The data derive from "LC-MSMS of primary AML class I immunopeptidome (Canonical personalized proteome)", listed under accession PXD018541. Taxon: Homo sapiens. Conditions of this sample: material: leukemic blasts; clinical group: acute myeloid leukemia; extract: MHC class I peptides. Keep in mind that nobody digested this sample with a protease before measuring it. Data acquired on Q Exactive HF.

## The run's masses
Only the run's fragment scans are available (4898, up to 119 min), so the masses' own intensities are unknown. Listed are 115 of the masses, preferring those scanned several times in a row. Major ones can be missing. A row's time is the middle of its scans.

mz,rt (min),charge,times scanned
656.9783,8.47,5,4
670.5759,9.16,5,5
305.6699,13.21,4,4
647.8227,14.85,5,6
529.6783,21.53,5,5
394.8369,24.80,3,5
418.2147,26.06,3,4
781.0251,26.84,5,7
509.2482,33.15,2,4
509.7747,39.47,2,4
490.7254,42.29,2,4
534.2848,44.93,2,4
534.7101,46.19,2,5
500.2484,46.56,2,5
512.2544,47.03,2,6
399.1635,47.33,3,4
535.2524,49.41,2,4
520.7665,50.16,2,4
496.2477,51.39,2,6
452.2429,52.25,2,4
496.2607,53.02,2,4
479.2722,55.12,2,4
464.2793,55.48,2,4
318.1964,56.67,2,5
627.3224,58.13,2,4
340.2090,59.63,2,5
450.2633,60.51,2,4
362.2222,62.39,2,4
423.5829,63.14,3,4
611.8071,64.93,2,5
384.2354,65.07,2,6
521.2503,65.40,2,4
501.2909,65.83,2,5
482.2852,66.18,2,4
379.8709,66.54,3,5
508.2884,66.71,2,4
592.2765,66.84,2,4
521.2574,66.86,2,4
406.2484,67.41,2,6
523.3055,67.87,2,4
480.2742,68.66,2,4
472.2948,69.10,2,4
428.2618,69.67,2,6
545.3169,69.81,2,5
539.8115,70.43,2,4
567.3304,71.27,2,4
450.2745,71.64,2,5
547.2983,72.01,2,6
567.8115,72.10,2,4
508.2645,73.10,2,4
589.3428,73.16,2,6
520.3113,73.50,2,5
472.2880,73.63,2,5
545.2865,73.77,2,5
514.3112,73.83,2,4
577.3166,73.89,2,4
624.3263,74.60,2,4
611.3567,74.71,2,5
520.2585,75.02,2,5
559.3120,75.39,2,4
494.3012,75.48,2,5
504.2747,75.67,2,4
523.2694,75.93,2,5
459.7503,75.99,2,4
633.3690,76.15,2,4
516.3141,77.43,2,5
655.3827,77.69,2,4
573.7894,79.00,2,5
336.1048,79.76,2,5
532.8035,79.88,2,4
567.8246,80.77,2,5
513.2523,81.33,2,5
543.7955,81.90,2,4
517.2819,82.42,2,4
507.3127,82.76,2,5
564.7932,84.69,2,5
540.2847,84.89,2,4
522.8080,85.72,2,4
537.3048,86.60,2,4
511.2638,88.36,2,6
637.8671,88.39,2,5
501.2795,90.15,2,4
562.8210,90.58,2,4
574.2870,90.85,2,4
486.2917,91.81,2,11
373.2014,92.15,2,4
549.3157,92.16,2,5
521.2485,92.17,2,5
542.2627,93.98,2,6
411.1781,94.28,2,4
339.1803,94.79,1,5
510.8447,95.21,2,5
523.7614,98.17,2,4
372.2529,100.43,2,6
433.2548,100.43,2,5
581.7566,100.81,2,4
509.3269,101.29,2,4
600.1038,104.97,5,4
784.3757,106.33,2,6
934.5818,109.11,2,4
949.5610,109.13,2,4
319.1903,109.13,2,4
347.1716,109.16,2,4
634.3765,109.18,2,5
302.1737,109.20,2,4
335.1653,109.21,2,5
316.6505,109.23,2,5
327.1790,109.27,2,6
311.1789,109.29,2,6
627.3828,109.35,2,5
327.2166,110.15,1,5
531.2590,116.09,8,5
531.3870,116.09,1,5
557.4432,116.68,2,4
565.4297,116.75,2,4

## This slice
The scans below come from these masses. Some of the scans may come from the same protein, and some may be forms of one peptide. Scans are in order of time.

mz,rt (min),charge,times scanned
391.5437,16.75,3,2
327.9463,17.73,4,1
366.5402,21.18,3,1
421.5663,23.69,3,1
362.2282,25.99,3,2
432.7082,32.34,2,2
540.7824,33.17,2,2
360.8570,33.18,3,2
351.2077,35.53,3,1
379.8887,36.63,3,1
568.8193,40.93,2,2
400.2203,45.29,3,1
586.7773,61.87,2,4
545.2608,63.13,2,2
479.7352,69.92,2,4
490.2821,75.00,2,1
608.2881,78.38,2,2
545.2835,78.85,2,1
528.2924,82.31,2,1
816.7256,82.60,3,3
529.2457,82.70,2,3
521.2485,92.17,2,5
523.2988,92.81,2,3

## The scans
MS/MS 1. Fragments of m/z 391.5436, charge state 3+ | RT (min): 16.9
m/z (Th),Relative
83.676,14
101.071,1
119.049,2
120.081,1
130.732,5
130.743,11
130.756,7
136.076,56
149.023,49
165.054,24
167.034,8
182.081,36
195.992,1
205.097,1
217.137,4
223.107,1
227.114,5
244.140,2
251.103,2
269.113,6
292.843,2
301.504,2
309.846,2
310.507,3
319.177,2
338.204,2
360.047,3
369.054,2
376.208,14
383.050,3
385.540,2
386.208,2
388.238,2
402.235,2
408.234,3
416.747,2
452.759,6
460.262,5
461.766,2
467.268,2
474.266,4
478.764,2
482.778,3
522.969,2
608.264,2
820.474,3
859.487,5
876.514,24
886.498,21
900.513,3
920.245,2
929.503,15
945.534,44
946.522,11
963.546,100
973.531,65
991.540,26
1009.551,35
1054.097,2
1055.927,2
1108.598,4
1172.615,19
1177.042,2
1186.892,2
Matched peaks: 182.081: y1, 269.113: y2, 244.140: b2, 338.204: b5++, 402.235: b6++, 452.759: b7++, 991.540: b8, 251.103: y2-H2O, 227.114: b2-NH3, 886.498: b7-H2O, 973.531: b8-H2O, 963.546: a8, 385.540: p-H2O+++, 1172.615: p, 101.071: Q immonium, 120.081: F immonium, 136.076: Y immonium
What it could be:
#1 SRFKRQTSY: confident, 99%
From: Antigen-presenting glycoprotein CD1d (CD1D, P15813)

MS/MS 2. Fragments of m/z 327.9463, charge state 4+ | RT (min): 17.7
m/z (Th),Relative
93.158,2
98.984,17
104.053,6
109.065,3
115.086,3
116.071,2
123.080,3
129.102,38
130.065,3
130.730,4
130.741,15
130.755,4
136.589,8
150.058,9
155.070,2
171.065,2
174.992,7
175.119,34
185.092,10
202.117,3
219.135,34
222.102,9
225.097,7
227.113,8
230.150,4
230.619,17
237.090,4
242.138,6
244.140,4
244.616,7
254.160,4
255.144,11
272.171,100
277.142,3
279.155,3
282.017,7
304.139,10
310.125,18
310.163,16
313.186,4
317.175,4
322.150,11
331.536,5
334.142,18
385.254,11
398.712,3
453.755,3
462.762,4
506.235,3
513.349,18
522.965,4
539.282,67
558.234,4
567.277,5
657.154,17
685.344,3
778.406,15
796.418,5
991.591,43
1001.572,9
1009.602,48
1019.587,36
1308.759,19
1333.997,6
Matched peaks: 175.119: y1, 272.171: y2, 136.589: y2++, 385.254: y3, 513.349: y4, 244.140: b2, 567.277: b4, 796.418: b6, 398.712: b6++, 462.762: b7++, 254.160: y2-H2O, 255.144: y2-NH3, 227.113: b2-NH3, 778.406: b6-H2O, 453.755: b7-H2O++, 1019.587: b8-H2O, 539.282: a4, 1308.759: p
What it could be:
#1 SRWHTKKLPR: confident, 99%
From: Large ribosomal subunit protein uL3 (RPL3, P39023) (or a close relative)

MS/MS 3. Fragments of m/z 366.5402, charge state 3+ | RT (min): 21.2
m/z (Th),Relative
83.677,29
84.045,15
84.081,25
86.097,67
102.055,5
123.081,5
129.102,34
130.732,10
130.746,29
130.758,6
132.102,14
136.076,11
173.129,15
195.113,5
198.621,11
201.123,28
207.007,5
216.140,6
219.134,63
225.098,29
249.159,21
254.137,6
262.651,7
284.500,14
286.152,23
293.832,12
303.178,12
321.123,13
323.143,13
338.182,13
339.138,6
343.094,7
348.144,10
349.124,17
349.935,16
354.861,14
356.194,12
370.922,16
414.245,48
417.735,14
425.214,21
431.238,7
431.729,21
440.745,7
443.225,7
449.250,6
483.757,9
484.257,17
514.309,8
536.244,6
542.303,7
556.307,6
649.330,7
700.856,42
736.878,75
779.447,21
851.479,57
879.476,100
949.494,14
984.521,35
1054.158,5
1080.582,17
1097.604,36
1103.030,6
Matched peaks: 132.102: y1, 219.134: y2, 356.194: y3, 443.225: y4, 556.307: y5, 286.152: b2, 414.245: b3, 542.303: b4, 879.476: b7, 483.757: b8++, 201.123: y2-H2O, 338.182: y3-H2O, 425.214: y4-H2O, 198.621: b3-H2O++, 262.651: b4-H2O++, 431.238: b7-H2O++, 431.729: b7-NH3++, 949.494: b8-NH3, 514.309: a4, 851.479: a7, 1097.604: p, 84.045: E-H2O immonium, 84.081: K-NH3 immonium, 86.097: L/I immonium, 102.055: E immonium
What it could be:
#1 REKQLSHSL: confident, 99%
From: Protein BEX1 (BEX1, Q9HBH7) (or a close relative)

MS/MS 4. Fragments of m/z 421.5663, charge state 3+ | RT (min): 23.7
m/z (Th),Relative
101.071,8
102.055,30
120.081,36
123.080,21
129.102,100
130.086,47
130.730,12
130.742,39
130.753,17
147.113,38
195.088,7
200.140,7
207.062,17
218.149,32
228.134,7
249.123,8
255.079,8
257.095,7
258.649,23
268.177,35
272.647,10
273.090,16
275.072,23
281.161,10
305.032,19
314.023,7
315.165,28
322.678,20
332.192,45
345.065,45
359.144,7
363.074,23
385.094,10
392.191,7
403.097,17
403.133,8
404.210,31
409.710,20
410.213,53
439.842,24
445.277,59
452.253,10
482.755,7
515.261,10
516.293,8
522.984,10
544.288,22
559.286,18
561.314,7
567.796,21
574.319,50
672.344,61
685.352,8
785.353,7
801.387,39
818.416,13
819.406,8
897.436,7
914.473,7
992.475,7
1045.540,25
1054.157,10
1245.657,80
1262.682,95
Matched peaks: 147.113: y1, 218.149: y2, 332.192: y3, 445.277: y4, 574.319: y5, 567.796: y9++, 561.314: b4, 281.161: b4++, 818.416: b6, 409.710: b6++, 1045.540: b8, 129.102: y1-H2O, 130.086: y1-NH3, 200.140: y2-H2O, 315.165: y3-NH3, 685.352: y6-NH3, 559.286: y9-NH3++, 268.177: b2-NH3, 544.288: b4-NH3, 272.647: b4-NH3++, 672.344: b5-NH3, 801.387: b6-NH3, 914.473: b7-NH3, 1262.682: p, 228.134: IN internal, 101.071: Q immonium, 102.055: E immonium, 120.081: F immonium
What it could be:
#1 KRFEQEINAK: confident, 99%
From: Serine/threonine-protein kinase 10 (STK10, O94804)

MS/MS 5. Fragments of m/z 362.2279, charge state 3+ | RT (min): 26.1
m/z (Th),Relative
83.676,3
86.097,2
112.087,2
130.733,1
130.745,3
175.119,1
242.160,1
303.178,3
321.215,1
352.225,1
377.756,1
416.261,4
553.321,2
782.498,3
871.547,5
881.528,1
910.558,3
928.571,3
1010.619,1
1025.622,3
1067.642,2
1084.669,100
Matched peaks: 175.119: y1, 303.178: y2, 416.261: y3, 871.547: y7, 242.160: b4++, 782.498: b7, 910.558: b8, 1010.619: y8-NH3, 553.321: b5-NH3, 1084.669: p, 86.097: L/I immonium, 112.087: R-NH3 immonium
What it could be:
#1 GRLRSVIQR: confident, 99%
From: Patatin-like phospholipase domain-containing protein 6 (PNPLA6, Q8IY17)

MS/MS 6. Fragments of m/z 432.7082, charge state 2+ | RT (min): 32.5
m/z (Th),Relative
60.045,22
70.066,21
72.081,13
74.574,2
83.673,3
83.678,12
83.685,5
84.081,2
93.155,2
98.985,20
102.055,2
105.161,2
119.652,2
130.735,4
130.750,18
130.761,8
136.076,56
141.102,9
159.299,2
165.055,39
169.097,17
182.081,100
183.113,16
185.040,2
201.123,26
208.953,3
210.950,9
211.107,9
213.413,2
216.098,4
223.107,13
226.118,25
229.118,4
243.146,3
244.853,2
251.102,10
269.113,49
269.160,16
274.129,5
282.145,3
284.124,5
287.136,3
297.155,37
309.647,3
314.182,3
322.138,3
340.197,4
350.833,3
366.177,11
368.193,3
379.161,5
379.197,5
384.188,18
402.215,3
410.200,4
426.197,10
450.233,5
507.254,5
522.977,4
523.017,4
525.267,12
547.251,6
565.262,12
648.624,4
Matched peaks: nothing assigned
What it could be: no confident match

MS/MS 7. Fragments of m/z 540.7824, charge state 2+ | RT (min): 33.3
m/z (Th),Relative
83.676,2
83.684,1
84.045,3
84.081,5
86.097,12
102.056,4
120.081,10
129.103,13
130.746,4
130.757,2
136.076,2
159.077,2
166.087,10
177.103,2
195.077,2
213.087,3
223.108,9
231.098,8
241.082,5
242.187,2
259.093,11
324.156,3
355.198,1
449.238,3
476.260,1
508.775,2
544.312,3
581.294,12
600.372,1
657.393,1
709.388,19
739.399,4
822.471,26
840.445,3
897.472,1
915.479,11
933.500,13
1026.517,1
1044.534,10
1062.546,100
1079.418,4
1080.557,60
Matched peaks: 166.087: y1, 223.108: y2, 324.156: y3, 581.294: y5, 709.388: y6, 355.198: y6++, 822.471: y7, 476.260: y8++, 259.093: b2, 915.479: b8, 933.500: y8-H2O, 241.082: b2-H2O, 739.399: b6-H2O, 840.445: b7-H2O, 897.472: b8-H2O, 449.238: b8-H2O++, 102.056: a1, 231.098: a2, 1080.557: p, 159.077: TG internal, 242.187: IK internal, 84.045: E-H2O immonium, 84.081: K-NH3 immonium, 86.097: L/I immonium, 120.081: F immonium
What it could be:
#1 EEIKKETGF: confident, 99%
From: Calcineurin B homologous protein 1 (CHP1, Q99653)

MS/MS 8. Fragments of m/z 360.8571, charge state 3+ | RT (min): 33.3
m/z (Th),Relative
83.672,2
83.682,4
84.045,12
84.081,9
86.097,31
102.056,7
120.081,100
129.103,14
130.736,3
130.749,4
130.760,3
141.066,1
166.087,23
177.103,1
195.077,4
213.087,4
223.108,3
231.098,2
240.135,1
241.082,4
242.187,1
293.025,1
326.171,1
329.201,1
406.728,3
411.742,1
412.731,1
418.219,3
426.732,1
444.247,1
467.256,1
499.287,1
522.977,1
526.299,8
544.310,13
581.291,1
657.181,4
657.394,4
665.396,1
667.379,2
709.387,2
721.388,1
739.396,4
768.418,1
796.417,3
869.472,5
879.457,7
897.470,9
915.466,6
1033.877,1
Same neutral mass as scan 7, in a different charge state and at about the same time. The peaks in common include scan 7's b8, y1, y2, y5 and y6.
Matched peaks: 166.087: y1, 223.108: y2, 581.291: y5, 709.387: y6, 411.742: y7++, 915.466: b8, 467.256: y8-H2O++, 241.082: b2-H2O, 739.396: b6-H2O, 897.470: b8-H2O, 102.056: a1, 231.098: a2, 242.187: IK internal, 84.045: E-H2O immonium, 84.081: K-NH3 immonium, 86.097: L/I immonium, 120.081: F immonium
What it could be:
#1 EEIKKETGF: confident, 99%
From: Calcineurin B homologous protein 1 (CHP1, Q99653)

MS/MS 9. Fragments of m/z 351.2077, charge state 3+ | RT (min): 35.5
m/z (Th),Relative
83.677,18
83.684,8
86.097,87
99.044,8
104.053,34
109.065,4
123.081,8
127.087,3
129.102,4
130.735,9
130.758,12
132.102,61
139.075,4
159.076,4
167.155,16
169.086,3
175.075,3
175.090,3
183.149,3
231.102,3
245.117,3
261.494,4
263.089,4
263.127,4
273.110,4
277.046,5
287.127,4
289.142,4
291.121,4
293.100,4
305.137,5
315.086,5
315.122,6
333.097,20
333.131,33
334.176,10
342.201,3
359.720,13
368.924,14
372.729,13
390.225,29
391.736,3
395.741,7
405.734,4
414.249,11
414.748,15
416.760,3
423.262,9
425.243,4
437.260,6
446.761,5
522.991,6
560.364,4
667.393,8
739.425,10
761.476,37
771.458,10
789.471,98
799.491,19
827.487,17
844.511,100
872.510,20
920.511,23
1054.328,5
Matched peaks: 132.102: y1, 334.176: y3, 560.364: b4, 359.720: b6++, 789.471: b7, 920.511: b8, 771.458: b7-H2O, 761.476: a7, 86.097: L/I immonium, 104.053: M immonium
What it could be:
#1 KRFKSAAML: confident, 98%
From: Sterol O-acyltransferase 1 (SOAT1, P35610)

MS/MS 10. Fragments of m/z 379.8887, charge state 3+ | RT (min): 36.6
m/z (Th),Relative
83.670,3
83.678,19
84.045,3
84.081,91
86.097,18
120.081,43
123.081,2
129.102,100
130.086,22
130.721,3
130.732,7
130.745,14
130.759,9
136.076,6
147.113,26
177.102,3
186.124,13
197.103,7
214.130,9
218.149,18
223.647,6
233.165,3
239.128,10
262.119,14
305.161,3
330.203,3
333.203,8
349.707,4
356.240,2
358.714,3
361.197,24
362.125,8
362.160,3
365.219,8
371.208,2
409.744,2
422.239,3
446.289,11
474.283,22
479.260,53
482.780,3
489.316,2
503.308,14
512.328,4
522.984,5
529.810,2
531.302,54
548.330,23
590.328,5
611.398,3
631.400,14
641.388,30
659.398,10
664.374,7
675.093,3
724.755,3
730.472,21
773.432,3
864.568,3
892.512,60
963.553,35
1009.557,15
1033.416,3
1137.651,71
Matched peaks: 147.113: y1, 218.149: y2, 365.219: y3, 422.239: y4, 479.260: y5, 664.374: y7, 214.130: b2, 361.197: b3, 474.283: b4, 531.302: b5, 659.398: b6, 330.203: b6++, 358.714: b7++, 129.102: y1-H2O, 130.086: y1-NH3, 590.328: y6-NH3, 197.103: b2-NH3, 641.388: b6-H2O, 349.707: b7-H2O++, 333.203: a3, 446.289: a4, 503.308: a5, 631.400: a6, 1137.651: p, 262.119: GGF internal, 84.081: K-NH3 immonium, 86.097: L/I immonium, 120.081: F immonium
What it could be:
#1 GRFLGKGGFAK: confident, 99%
From: Serine/threonine-protein kinase PLK1 (PLK1, P53350)

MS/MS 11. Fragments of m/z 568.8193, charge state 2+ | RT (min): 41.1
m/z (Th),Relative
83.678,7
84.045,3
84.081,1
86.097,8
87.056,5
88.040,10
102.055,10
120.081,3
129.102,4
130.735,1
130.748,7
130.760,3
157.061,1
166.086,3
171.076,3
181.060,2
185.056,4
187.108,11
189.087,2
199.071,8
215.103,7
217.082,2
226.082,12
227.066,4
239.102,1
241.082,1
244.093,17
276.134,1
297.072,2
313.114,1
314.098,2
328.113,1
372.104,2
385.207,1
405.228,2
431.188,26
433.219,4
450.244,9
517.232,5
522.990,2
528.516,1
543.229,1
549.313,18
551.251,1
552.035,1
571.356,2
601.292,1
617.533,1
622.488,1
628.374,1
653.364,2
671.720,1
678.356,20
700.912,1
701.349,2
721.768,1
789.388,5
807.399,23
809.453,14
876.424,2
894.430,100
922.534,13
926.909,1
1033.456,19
Matched peaks: 239.102: y2, 653.364: y6, 809.453: y8, 405.228: y8++, 922.534: y9, 215.103: b2, 385.207: b4, 88.040: a1, 187.108: a2, 84.081: K-NH3 immonium, 86.097: L/I immonium
What it could be:
#1 DVIGVTKGKGY: confident, 98%
From: Large ribosomal subunit protein uL3 (RPL3, P39023)
Looks chimeric with: NESEEVRQF (2+, m/z 569.26): 166.086: y1, 244.093: b2, 450.244: y3, 549.313: y4, 678.356: y5, 807.399: y6, 894.430: y7

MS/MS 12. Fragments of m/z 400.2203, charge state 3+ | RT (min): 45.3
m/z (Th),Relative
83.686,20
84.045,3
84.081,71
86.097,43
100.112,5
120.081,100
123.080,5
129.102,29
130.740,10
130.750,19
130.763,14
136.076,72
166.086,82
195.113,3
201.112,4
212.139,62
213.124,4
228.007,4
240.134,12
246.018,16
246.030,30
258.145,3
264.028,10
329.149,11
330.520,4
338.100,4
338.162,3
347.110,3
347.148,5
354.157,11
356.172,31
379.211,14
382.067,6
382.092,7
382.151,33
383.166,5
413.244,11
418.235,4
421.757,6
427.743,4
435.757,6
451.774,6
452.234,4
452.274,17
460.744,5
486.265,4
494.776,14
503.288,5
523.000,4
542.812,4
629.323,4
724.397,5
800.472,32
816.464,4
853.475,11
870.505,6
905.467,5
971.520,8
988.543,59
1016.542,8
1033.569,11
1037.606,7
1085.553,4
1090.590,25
Matched peaks: 166.086: y1, 329.149: y2, 258.145: b2, 629.323: b5, 379.211: b6++, 870.505: b7, 435.757: b7++, 1033.569: b8, 240.134: b2-H2O, 853.475: b7-NH3, 1016.542: b8-NH3, 84.045: E-H2O immonium, 84.081: K-NH3 immonium, 86.097: L/I immonium, 120.081: F immonium, 136.076: Y immonium
What it could be:
#1 KEKQDKIYF: confident, 99%
From: Endoplasmin (HSP90B1, P14625)

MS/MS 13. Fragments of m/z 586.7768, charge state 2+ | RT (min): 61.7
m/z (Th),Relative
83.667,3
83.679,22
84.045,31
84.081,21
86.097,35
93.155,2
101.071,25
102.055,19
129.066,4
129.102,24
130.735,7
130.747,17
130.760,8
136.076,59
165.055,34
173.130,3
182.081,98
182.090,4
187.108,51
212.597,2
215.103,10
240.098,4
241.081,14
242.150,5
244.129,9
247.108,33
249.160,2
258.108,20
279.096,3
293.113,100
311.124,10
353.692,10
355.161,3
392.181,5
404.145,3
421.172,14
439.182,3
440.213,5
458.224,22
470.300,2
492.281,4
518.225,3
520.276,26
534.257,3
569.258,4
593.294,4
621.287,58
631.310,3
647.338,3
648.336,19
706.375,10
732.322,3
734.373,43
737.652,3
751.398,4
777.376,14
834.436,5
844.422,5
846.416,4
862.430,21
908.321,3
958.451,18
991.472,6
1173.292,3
Matched peaks: 182.081: y1, 311.124: y2, 439.182: y3, 958.451: y7, 215.103: b2, 458.224: b4, 621.287: b5, 734.373: b6, 862.430: b7, 991.472: b8, 293.113: y2-H2O, 421.172: y3-H2O, 534.257: y4-H2O, 440.213: b4-H2O, 844.422: b7-H2O, 187.108: a2, 593.294: a5, 706.375: a6, 834.436: a7, 240.098: QE-H2O internal, 242.150: IQ internal, 244.129: KD internal, 258.108: QE internal, 279.096: DY internal, 392.181: DYI internal, 520.276: KDYI internal, 84.045: E-H2O immonium, 84.081: K-NH3 immonium, 86.097: L/I immonium, 101.071: Q immonium, 102.055: E immonium, 136.076: Y immonium
What it could be:
#1 DVKDYIQEY: confident, 99%
From: E3 ubiquitin-protein ligase RNF213 (RNF213, Q63HN8)

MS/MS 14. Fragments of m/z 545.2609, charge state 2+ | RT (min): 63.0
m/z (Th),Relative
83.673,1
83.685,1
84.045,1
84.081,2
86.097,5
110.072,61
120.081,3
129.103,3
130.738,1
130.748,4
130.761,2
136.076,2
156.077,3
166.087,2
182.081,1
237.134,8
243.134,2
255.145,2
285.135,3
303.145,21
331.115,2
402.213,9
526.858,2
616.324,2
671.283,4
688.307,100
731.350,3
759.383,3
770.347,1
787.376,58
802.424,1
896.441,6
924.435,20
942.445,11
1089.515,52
Matched peaks: 166.087: y1, 303.145: y2, 402.213: y3, 688.307: b6, 787.376: b7, 924.435: b8, 285.135: y2-H2O, 671.283: b6-NH3, 770.347: b7-NH3, 759.383: a7, 896.441: a8, 1089.515: p, 237.134: VH internal, 84.045: E-H2O immonium, 110.072: H immonium, 120.081: F immonium
What it could be:
#1 REMGVDVHF: probable, 90%
From: Neuroblast differentiation-associated protein AHNAK (AHNAK, Q09666)

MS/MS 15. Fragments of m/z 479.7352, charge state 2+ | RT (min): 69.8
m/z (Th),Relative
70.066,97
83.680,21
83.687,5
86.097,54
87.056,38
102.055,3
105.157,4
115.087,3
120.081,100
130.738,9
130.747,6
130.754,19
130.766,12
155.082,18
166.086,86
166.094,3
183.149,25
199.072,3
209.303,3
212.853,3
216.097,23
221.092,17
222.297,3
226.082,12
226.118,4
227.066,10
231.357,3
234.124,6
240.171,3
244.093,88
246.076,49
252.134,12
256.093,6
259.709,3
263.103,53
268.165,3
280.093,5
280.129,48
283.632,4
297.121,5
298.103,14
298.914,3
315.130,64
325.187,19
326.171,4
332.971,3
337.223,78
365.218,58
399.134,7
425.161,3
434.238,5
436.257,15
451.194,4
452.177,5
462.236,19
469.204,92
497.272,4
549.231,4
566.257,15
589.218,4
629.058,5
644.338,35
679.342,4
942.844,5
Matched peaks: 166.086: y1, 280.129: y2, 644.338: y6, 244.093: b2, 315.130: b3, 469.204: b5, 566.257: b6, 679.342: b7, 263.103: y2-NH3, 226.082: b2-H2O, 227.066: b2-NH3, 297.121: b3-H2O, 298.103: b3-NH3, 451.194: b5-H2O, 452.177: b5-NH3, 549.231: b6-NH3, 87.056: a1, 216.097: a2, 155.082: PG internal, 226.118: APG internal, 252.134: PGP internal, 268.165: GPI internal, 325.187: PIN internal, 365.218: PGPI internal, 70.066: P immonium, 86.097: L/I immonium, 102.055: E immonium, 120.081: F immonium
What it could be:
#1 NEAPGPINF: confident, 99%
From: Myosin regulatory light chain 12A (MYL12A, P19105) (or a close relative)

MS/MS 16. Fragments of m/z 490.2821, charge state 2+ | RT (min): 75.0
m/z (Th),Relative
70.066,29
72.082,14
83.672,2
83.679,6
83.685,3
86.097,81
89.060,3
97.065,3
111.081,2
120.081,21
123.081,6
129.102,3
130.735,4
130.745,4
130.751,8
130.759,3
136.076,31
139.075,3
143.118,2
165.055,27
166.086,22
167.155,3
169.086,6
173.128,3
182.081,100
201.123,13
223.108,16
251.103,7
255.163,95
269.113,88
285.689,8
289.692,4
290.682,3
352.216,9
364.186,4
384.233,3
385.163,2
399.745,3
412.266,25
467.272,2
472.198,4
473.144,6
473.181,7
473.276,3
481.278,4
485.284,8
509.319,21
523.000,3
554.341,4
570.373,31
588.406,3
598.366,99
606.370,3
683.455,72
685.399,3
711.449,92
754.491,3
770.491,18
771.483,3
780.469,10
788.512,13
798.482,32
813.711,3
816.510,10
Matched peaks: 182.081: y1, 269.113: y2, 384.233: b4, 485.284: b5, 598.366: b6, 711.449: b7, 798.482: b8, 399.745: b8++, 251.103: y2-H2O, 364.186: y3-H2O, 467.272: b5-H2O, 290.682: b6-H2O++, 780.469: b8-H2O, 570.373: a6, 683.455: a7, 770.491: a8, 481.278: p-H2O++, 173.128: LS-CO internal, 201.123: LS internal, 86.097: L/I immonium, 136.076: Y immonium
What it could be:
#1 GRLGTLLSY: confident, 99%
From: Pentraxin-4 (PTX4, Q96A99)

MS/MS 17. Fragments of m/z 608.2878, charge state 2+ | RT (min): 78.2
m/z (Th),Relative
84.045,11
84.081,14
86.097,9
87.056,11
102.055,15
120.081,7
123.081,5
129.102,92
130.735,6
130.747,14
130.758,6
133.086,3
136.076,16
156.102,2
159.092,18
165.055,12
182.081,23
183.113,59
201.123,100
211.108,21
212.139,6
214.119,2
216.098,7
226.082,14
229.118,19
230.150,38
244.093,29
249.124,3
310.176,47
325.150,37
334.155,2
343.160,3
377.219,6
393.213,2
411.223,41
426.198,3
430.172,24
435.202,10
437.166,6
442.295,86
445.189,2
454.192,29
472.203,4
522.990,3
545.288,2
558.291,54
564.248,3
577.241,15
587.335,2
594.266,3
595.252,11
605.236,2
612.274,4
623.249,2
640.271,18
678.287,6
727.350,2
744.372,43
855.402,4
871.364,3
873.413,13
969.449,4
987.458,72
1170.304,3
Matched peaks: 182.081: y1, 310.176: y2, 411.223: y3, 558.291: y4, 744.372: y5, 873.413: y6, 987.458: y7, 229.118: b2, 343.160: b3, 472.203: b4, 393.213: y3-H2O, 727.350: y5-NH3, 855.402: y6-H2O, 969.449: y7-H2O, 211.108: b2-H2O, 325.150: b3-H2O, 454.192: b4-H2O, 640.271: b5-H2O, 102.055: a1, 201.123: a2, 212.139: TK-H2O internal, 214.119: VN internal, 216.098: NE-CO internal, 226.082: NE-H2O internal, 230.150: TK internal, 244.093: NE internal, 249.124: FT internal, 334.155: WF internal, 377.219: FTK internal, 430.172: NEW internal, 435.202: WFT internal, 564.248: EWFT internal, 577.241: NEWF internal, 84.045: E-H2O immonium, 84.081: K-NH3 immonium, 87.056: N immonium, 120.081: F immonium, 136.076: Y immonium, 159.092: W immonium
What it could be:
#1 EVNEWFTKY: confident, 99%
From: mRNA turnover protein 4 homolog (MRTO4, Q9UKD2)

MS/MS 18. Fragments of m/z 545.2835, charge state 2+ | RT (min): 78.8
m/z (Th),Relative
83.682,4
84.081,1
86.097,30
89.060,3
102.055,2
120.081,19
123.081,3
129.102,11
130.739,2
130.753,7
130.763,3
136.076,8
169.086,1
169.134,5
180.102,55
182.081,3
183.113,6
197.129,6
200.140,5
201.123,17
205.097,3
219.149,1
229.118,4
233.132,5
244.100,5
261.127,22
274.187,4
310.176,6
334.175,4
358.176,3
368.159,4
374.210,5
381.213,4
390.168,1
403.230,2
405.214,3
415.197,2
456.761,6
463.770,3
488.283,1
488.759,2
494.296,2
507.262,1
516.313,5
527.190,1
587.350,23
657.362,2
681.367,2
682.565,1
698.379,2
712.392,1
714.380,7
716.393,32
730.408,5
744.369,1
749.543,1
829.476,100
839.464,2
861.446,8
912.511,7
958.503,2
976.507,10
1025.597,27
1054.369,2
Matched peaks: 182.081: y1, 310.176: y2, 381.213: y3, 494.296: y4, 657.362: y5, 714.380: y6, 861.446: y7, 229.118: b2, 358.176: b3-H2O, 415.197: b4-H2O, 102.055: a1, 201.123: a2, 334.175: GYL internal, 368.159: FGY internal, 405.214: GYLA internal, 84.081: K-NH3 immonium, 86.097: L/I immonium, 120.081: F immonium, 136.076: Y immonium
What it could be:
#1 EVFGYLAKY: confident, 99%
From: Mediator of RNA polymerase II transcription subunit 12 (MED12, Q93074)

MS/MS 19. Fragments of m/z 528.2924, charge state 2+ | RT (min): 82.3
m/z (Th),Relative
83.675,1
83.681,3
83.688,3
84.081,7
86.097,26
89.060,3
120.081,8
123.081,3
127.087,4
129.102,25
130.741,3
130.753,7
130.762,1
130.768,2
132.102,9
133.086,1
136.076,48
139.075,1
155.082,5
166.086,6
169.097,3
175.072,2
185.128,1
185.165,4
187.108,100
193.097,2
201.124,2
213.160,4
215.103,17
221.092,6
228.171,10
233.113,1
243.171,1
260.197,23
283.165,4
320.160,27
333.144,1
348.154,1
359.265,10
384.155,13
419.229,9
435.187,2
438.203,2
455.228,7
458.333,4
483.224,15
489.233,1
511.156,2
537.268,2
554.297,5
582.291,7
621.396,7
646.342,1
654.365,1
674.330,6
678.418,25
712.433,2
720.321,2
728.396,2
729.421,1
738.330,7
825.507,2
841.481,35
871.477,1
Matched peaks: 132.102: y1, 260.197: y2, 359.265: y3, 458.333: y4, 621.396: y5, 678.418: y6, 841.481: y7, 215.103: b2, 435.187: b4, 243.171: y2-NH3, 187.108: a2, 193.097: YG-CO internal, 221.092: YG internal, 228.171: VK internal, 320.160: VYG internal, 384.155: YGY internal, 419.229: GYVV internal, 483.224: VYGY internal, 84.081: K-NH3 immonium, 86.097: L/I immonium, 136.076: Y immonium
What it could be:
#1 DVYGYVVKL: confident, 99%
From: Receptor-type tyrosine-protein phosphatase C (PTPRC, P08575)

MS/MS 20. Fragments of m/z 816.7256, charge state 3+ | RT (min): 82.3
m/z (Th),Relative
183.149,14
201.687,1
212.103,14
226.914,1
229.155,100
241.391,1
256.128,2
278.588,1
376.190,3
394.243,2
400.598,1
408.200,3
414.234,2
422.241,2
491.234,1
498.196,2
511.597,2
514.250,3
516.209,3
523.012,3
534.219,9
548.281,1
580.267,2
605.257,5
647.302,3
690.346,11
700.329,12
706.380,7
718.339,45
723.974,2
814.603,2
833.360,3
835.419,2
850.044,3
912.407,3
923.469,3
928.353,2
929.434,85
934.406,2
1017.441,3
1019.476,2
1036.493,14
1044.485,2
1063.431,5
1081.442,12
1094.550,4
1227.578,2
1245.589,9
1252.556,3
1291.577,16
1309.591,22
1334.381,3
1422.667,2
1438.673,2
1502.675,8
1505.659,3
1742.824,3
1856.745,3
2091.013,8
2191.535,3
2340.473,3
Matched peaks: 229.155: y2, 376.190: y3, 706.380: y6, 835.419: y7, 1036.493: y9, 1252.556: y11, 1309.591: y12, 1422.667: y13, 256.128: b3, 605.257: b6, 718.339: b7, 929.434: b9, 1019.476: y9-NH3, 1245.589: y12-CH4SO, 1291.577: y12-H2O, 700.329: b7-H2O, 912.407: b9-NH3, 690.346: a7, 212.103: PN internal, 422.241: IPNP internal, 534.219: PSFSD internal, 647.302: PSFSDI internal
What it could be:
#1 APSFSDIPNPIGSENSEKTTM(ox)PL: confident, 99%
From: Alpha-S1-casein (CSN1S1, P02662, Bos taurus), a common contaminant

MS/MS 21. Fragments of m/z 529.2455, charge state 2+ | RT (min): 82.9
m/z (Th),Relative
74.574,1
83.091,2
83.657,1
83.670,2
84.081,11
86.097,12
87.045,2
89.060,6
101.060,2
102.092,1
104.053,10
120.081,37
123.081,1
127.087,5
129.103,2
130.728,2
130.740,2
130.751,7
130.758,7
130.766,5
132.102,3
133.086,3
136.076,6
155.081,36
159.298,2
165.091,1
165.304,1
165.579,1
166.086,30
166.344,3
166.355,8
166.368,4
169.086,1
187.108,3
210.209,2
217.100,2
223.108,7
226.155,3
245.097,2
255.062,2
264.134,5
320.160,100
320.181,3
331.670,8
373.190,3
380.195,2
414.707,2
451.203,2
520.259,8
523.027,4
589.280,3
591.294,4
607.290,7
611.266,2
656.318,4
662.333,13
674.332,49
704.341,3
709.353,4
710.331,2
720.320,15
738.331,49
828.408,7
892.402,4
Matched peaks: 166.086: y1, 223.108: y2, 320.160: y3, 451.203: y4, 245.097: b2, 373.190: b3, 520.259: b4, 607.290: b5, 738.331: b6, 892.402: b8, 589.280: b5-H2O, 674.332: b6-CH4SO, 720.320: b6-H2O, 828.408: b8-CH4SO, 217.100: a2, 710.331: a6, 127.087: PG-CO internal, 155.081: PG internal, 226.155: PK internal, 591.294: PKFSM internal, 84.081: K-NH3 immonium, 104.053: M immonium, 120.081: F immonium
What it could be:
#1 M(ox)PKFSMPGF: confident, 99%
From: Neuroblast differentiation-associated protein AHNAK (AHNAK, Q09666)

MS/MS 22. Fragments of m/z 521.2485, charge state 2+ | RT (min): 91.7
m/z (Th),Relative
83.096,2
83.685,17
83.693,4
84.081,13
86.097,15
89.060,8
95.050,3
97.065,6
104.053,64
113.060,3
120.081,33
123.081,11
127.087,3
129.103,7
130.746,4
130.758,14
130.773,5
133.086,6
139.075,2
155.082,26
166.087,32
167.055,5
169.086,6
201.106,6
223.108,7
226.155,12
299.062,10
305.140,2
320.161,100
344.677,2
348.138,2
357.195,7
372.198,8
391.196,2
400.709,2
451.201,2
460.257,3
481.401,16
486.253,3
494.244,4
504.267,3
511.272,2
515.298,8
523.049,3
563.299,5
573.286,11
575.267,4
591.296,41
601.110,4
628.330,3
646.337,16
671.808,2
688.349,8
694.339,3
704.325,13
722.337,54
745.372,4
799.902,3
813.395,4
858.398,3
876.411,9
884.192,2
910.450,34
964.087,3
Relative to scan 21, this peptide measures about 15.99 Da lighter. The peaks in common include scan 21's y1, y2, y3 and y4. Shifted by that mass: scan 21's b3 to 357.195, b4 to 504.267, b5 to 591.296, b6 to 722.337, b8 to 876.411.
Matched peaks: 166.087: y1, 223.108: y2, 320.161: y3, 451.201: y4, 813.395: y7, 910.450: y8, 357.195: b3, 504.267: b4, 591.296: b5, 722.337: b6, 876.411: b8, 486.253: b4-H2O, 573.286: b5-H2O, 704.325: b6-H2O, 858.398: b8-H2O, 201.106: a2, 563.299: a5, 694.339: a6, 127.087: PG-CO internal, 155.082: PG internal, 226.155: PK internal, 460.257: PKFS internal, 494.244: KFSM internal, 688.349: PKFSMP internal, 84.081: K-NH3 immonium, 104.053: M immonium, 120.081: F immonium
What it could be:
#1 MPKFSMPGF: confident, 99%
From: Neuroblast differentiation-associated protein AHNAK (AHNAK, Q09666)

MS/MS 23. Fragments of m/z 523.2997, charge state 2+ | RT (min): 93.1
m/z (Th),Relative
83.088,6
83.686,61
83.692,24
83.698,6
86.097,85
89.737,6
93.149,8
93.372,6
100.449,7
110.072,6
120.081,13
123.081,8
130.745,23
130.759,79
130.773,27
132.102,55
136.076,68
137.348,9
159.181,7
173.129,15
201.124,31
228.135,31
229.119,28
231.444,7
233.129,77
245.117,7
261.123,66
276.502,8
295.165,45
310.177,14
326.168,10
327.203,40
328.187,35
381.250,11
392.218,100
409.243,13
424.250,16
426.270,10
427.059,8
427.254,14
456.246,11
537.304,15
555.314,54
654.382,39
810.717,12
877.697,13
Matched peaks: 132.102: y1, 295.165: y2, 392.218: y3, 229.119: b2, 328.187: b3, 427.254: b4, 555.314: b5, 654.382: b6, 310.177: b3-H2O, 409.243: b4-H2O, 537.304: b5-H2O, 201.124: a2, 228.135: VQ internal, 233.129: PY-CO internal, 261.123: PY internal, 327.203: VVQ internal, 426.270: VVVQ internal, 86.097: L/I immonium, 136.076: Y immonium
What it could be:
#1 EVVVQVPYL: confident, 99%
From: Rho GTPase-activating protein 45 (ARHGAP45, Q92619)

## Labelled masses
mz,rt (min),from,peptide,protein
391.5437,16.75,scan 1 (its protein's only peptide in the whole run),SRFKRQTSY,CD1D (rests on one peptide)
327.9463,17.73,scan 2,SRWHTKKLPR,RPL3 (or a close relative)
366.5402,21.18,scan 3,REKQLSHSL,BEX1 (or a close relative)
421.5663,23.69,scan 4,KRFEQEINAK,STK10
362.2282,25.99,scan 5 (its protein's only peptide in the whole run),GRLRSVIQR,PNPLA6 (rests on one peptide)
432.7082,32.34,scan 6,unlabelled,-
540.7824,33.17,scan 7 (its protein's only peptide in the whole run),EEIKKETGF,CHP1 (rests on one peptide)
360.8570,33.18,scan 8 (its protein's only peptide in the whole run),EEIKKETGF,CHP1 (rests on one peptide)
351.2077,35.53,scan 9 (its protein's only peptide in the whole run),KRFKSAAML,SOAT1 (rests on one peptide)
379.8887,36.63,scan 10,GRFLGKGGFAK,PLK1
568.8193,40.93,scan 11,DVIGVTKGKGY,RPL3
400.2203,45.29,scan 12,KEKQDKIYF,HSP90B1
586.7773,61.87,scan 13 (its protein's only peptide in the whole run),DVKDYIQEY,RNF213 (rests on one peptide)
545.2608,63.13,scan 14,REMGVDVHF,AHNAK
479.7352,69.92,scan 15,NEAPGPINF,MYL12A (or a close relative)
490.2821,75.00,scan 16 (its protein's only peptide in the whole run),GRLGTLLSY,PTX4 (rests on one peptide)
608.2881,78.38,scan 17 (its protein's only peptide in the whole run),EVNEWFTKY,MRTO4 (rests on one peptide)
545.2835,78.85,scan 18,EVFGYLAKY,MED12
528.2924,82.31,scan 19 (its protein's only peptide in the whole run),DVYGYVVKL,PTPRC (rests on one peptide)
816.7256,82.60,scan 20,APSFSDIPNPIGSENSEKTTM(ox)PL,"CSN1S1 of Bos taurus, a contaminant"
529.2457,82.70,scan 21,M(ox)PKFSMPGF,AHNAK
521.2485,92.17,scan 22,MPKFSMPGF,AHNAK
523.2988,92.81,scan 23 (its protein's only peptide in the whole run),EVVVQVPYL,ARHGAP45 (rests on one peptide)

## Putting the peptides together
- Scans 2 and 11: 2 peptides of Large ribosomal subunit protein uL3 (RPL3, P39023). These scans cover residues 218-228 and 233-242 of its 403 residues. 1 of the peptides could also come from a close relative.
- Scans 14, 21 and 22: 2 peptides of Neuroblast differentiation-associated protein AHNAK (AHNAK, Q09666). These scans cover residues 882-890 and 5676-5684 of its 5890 residues.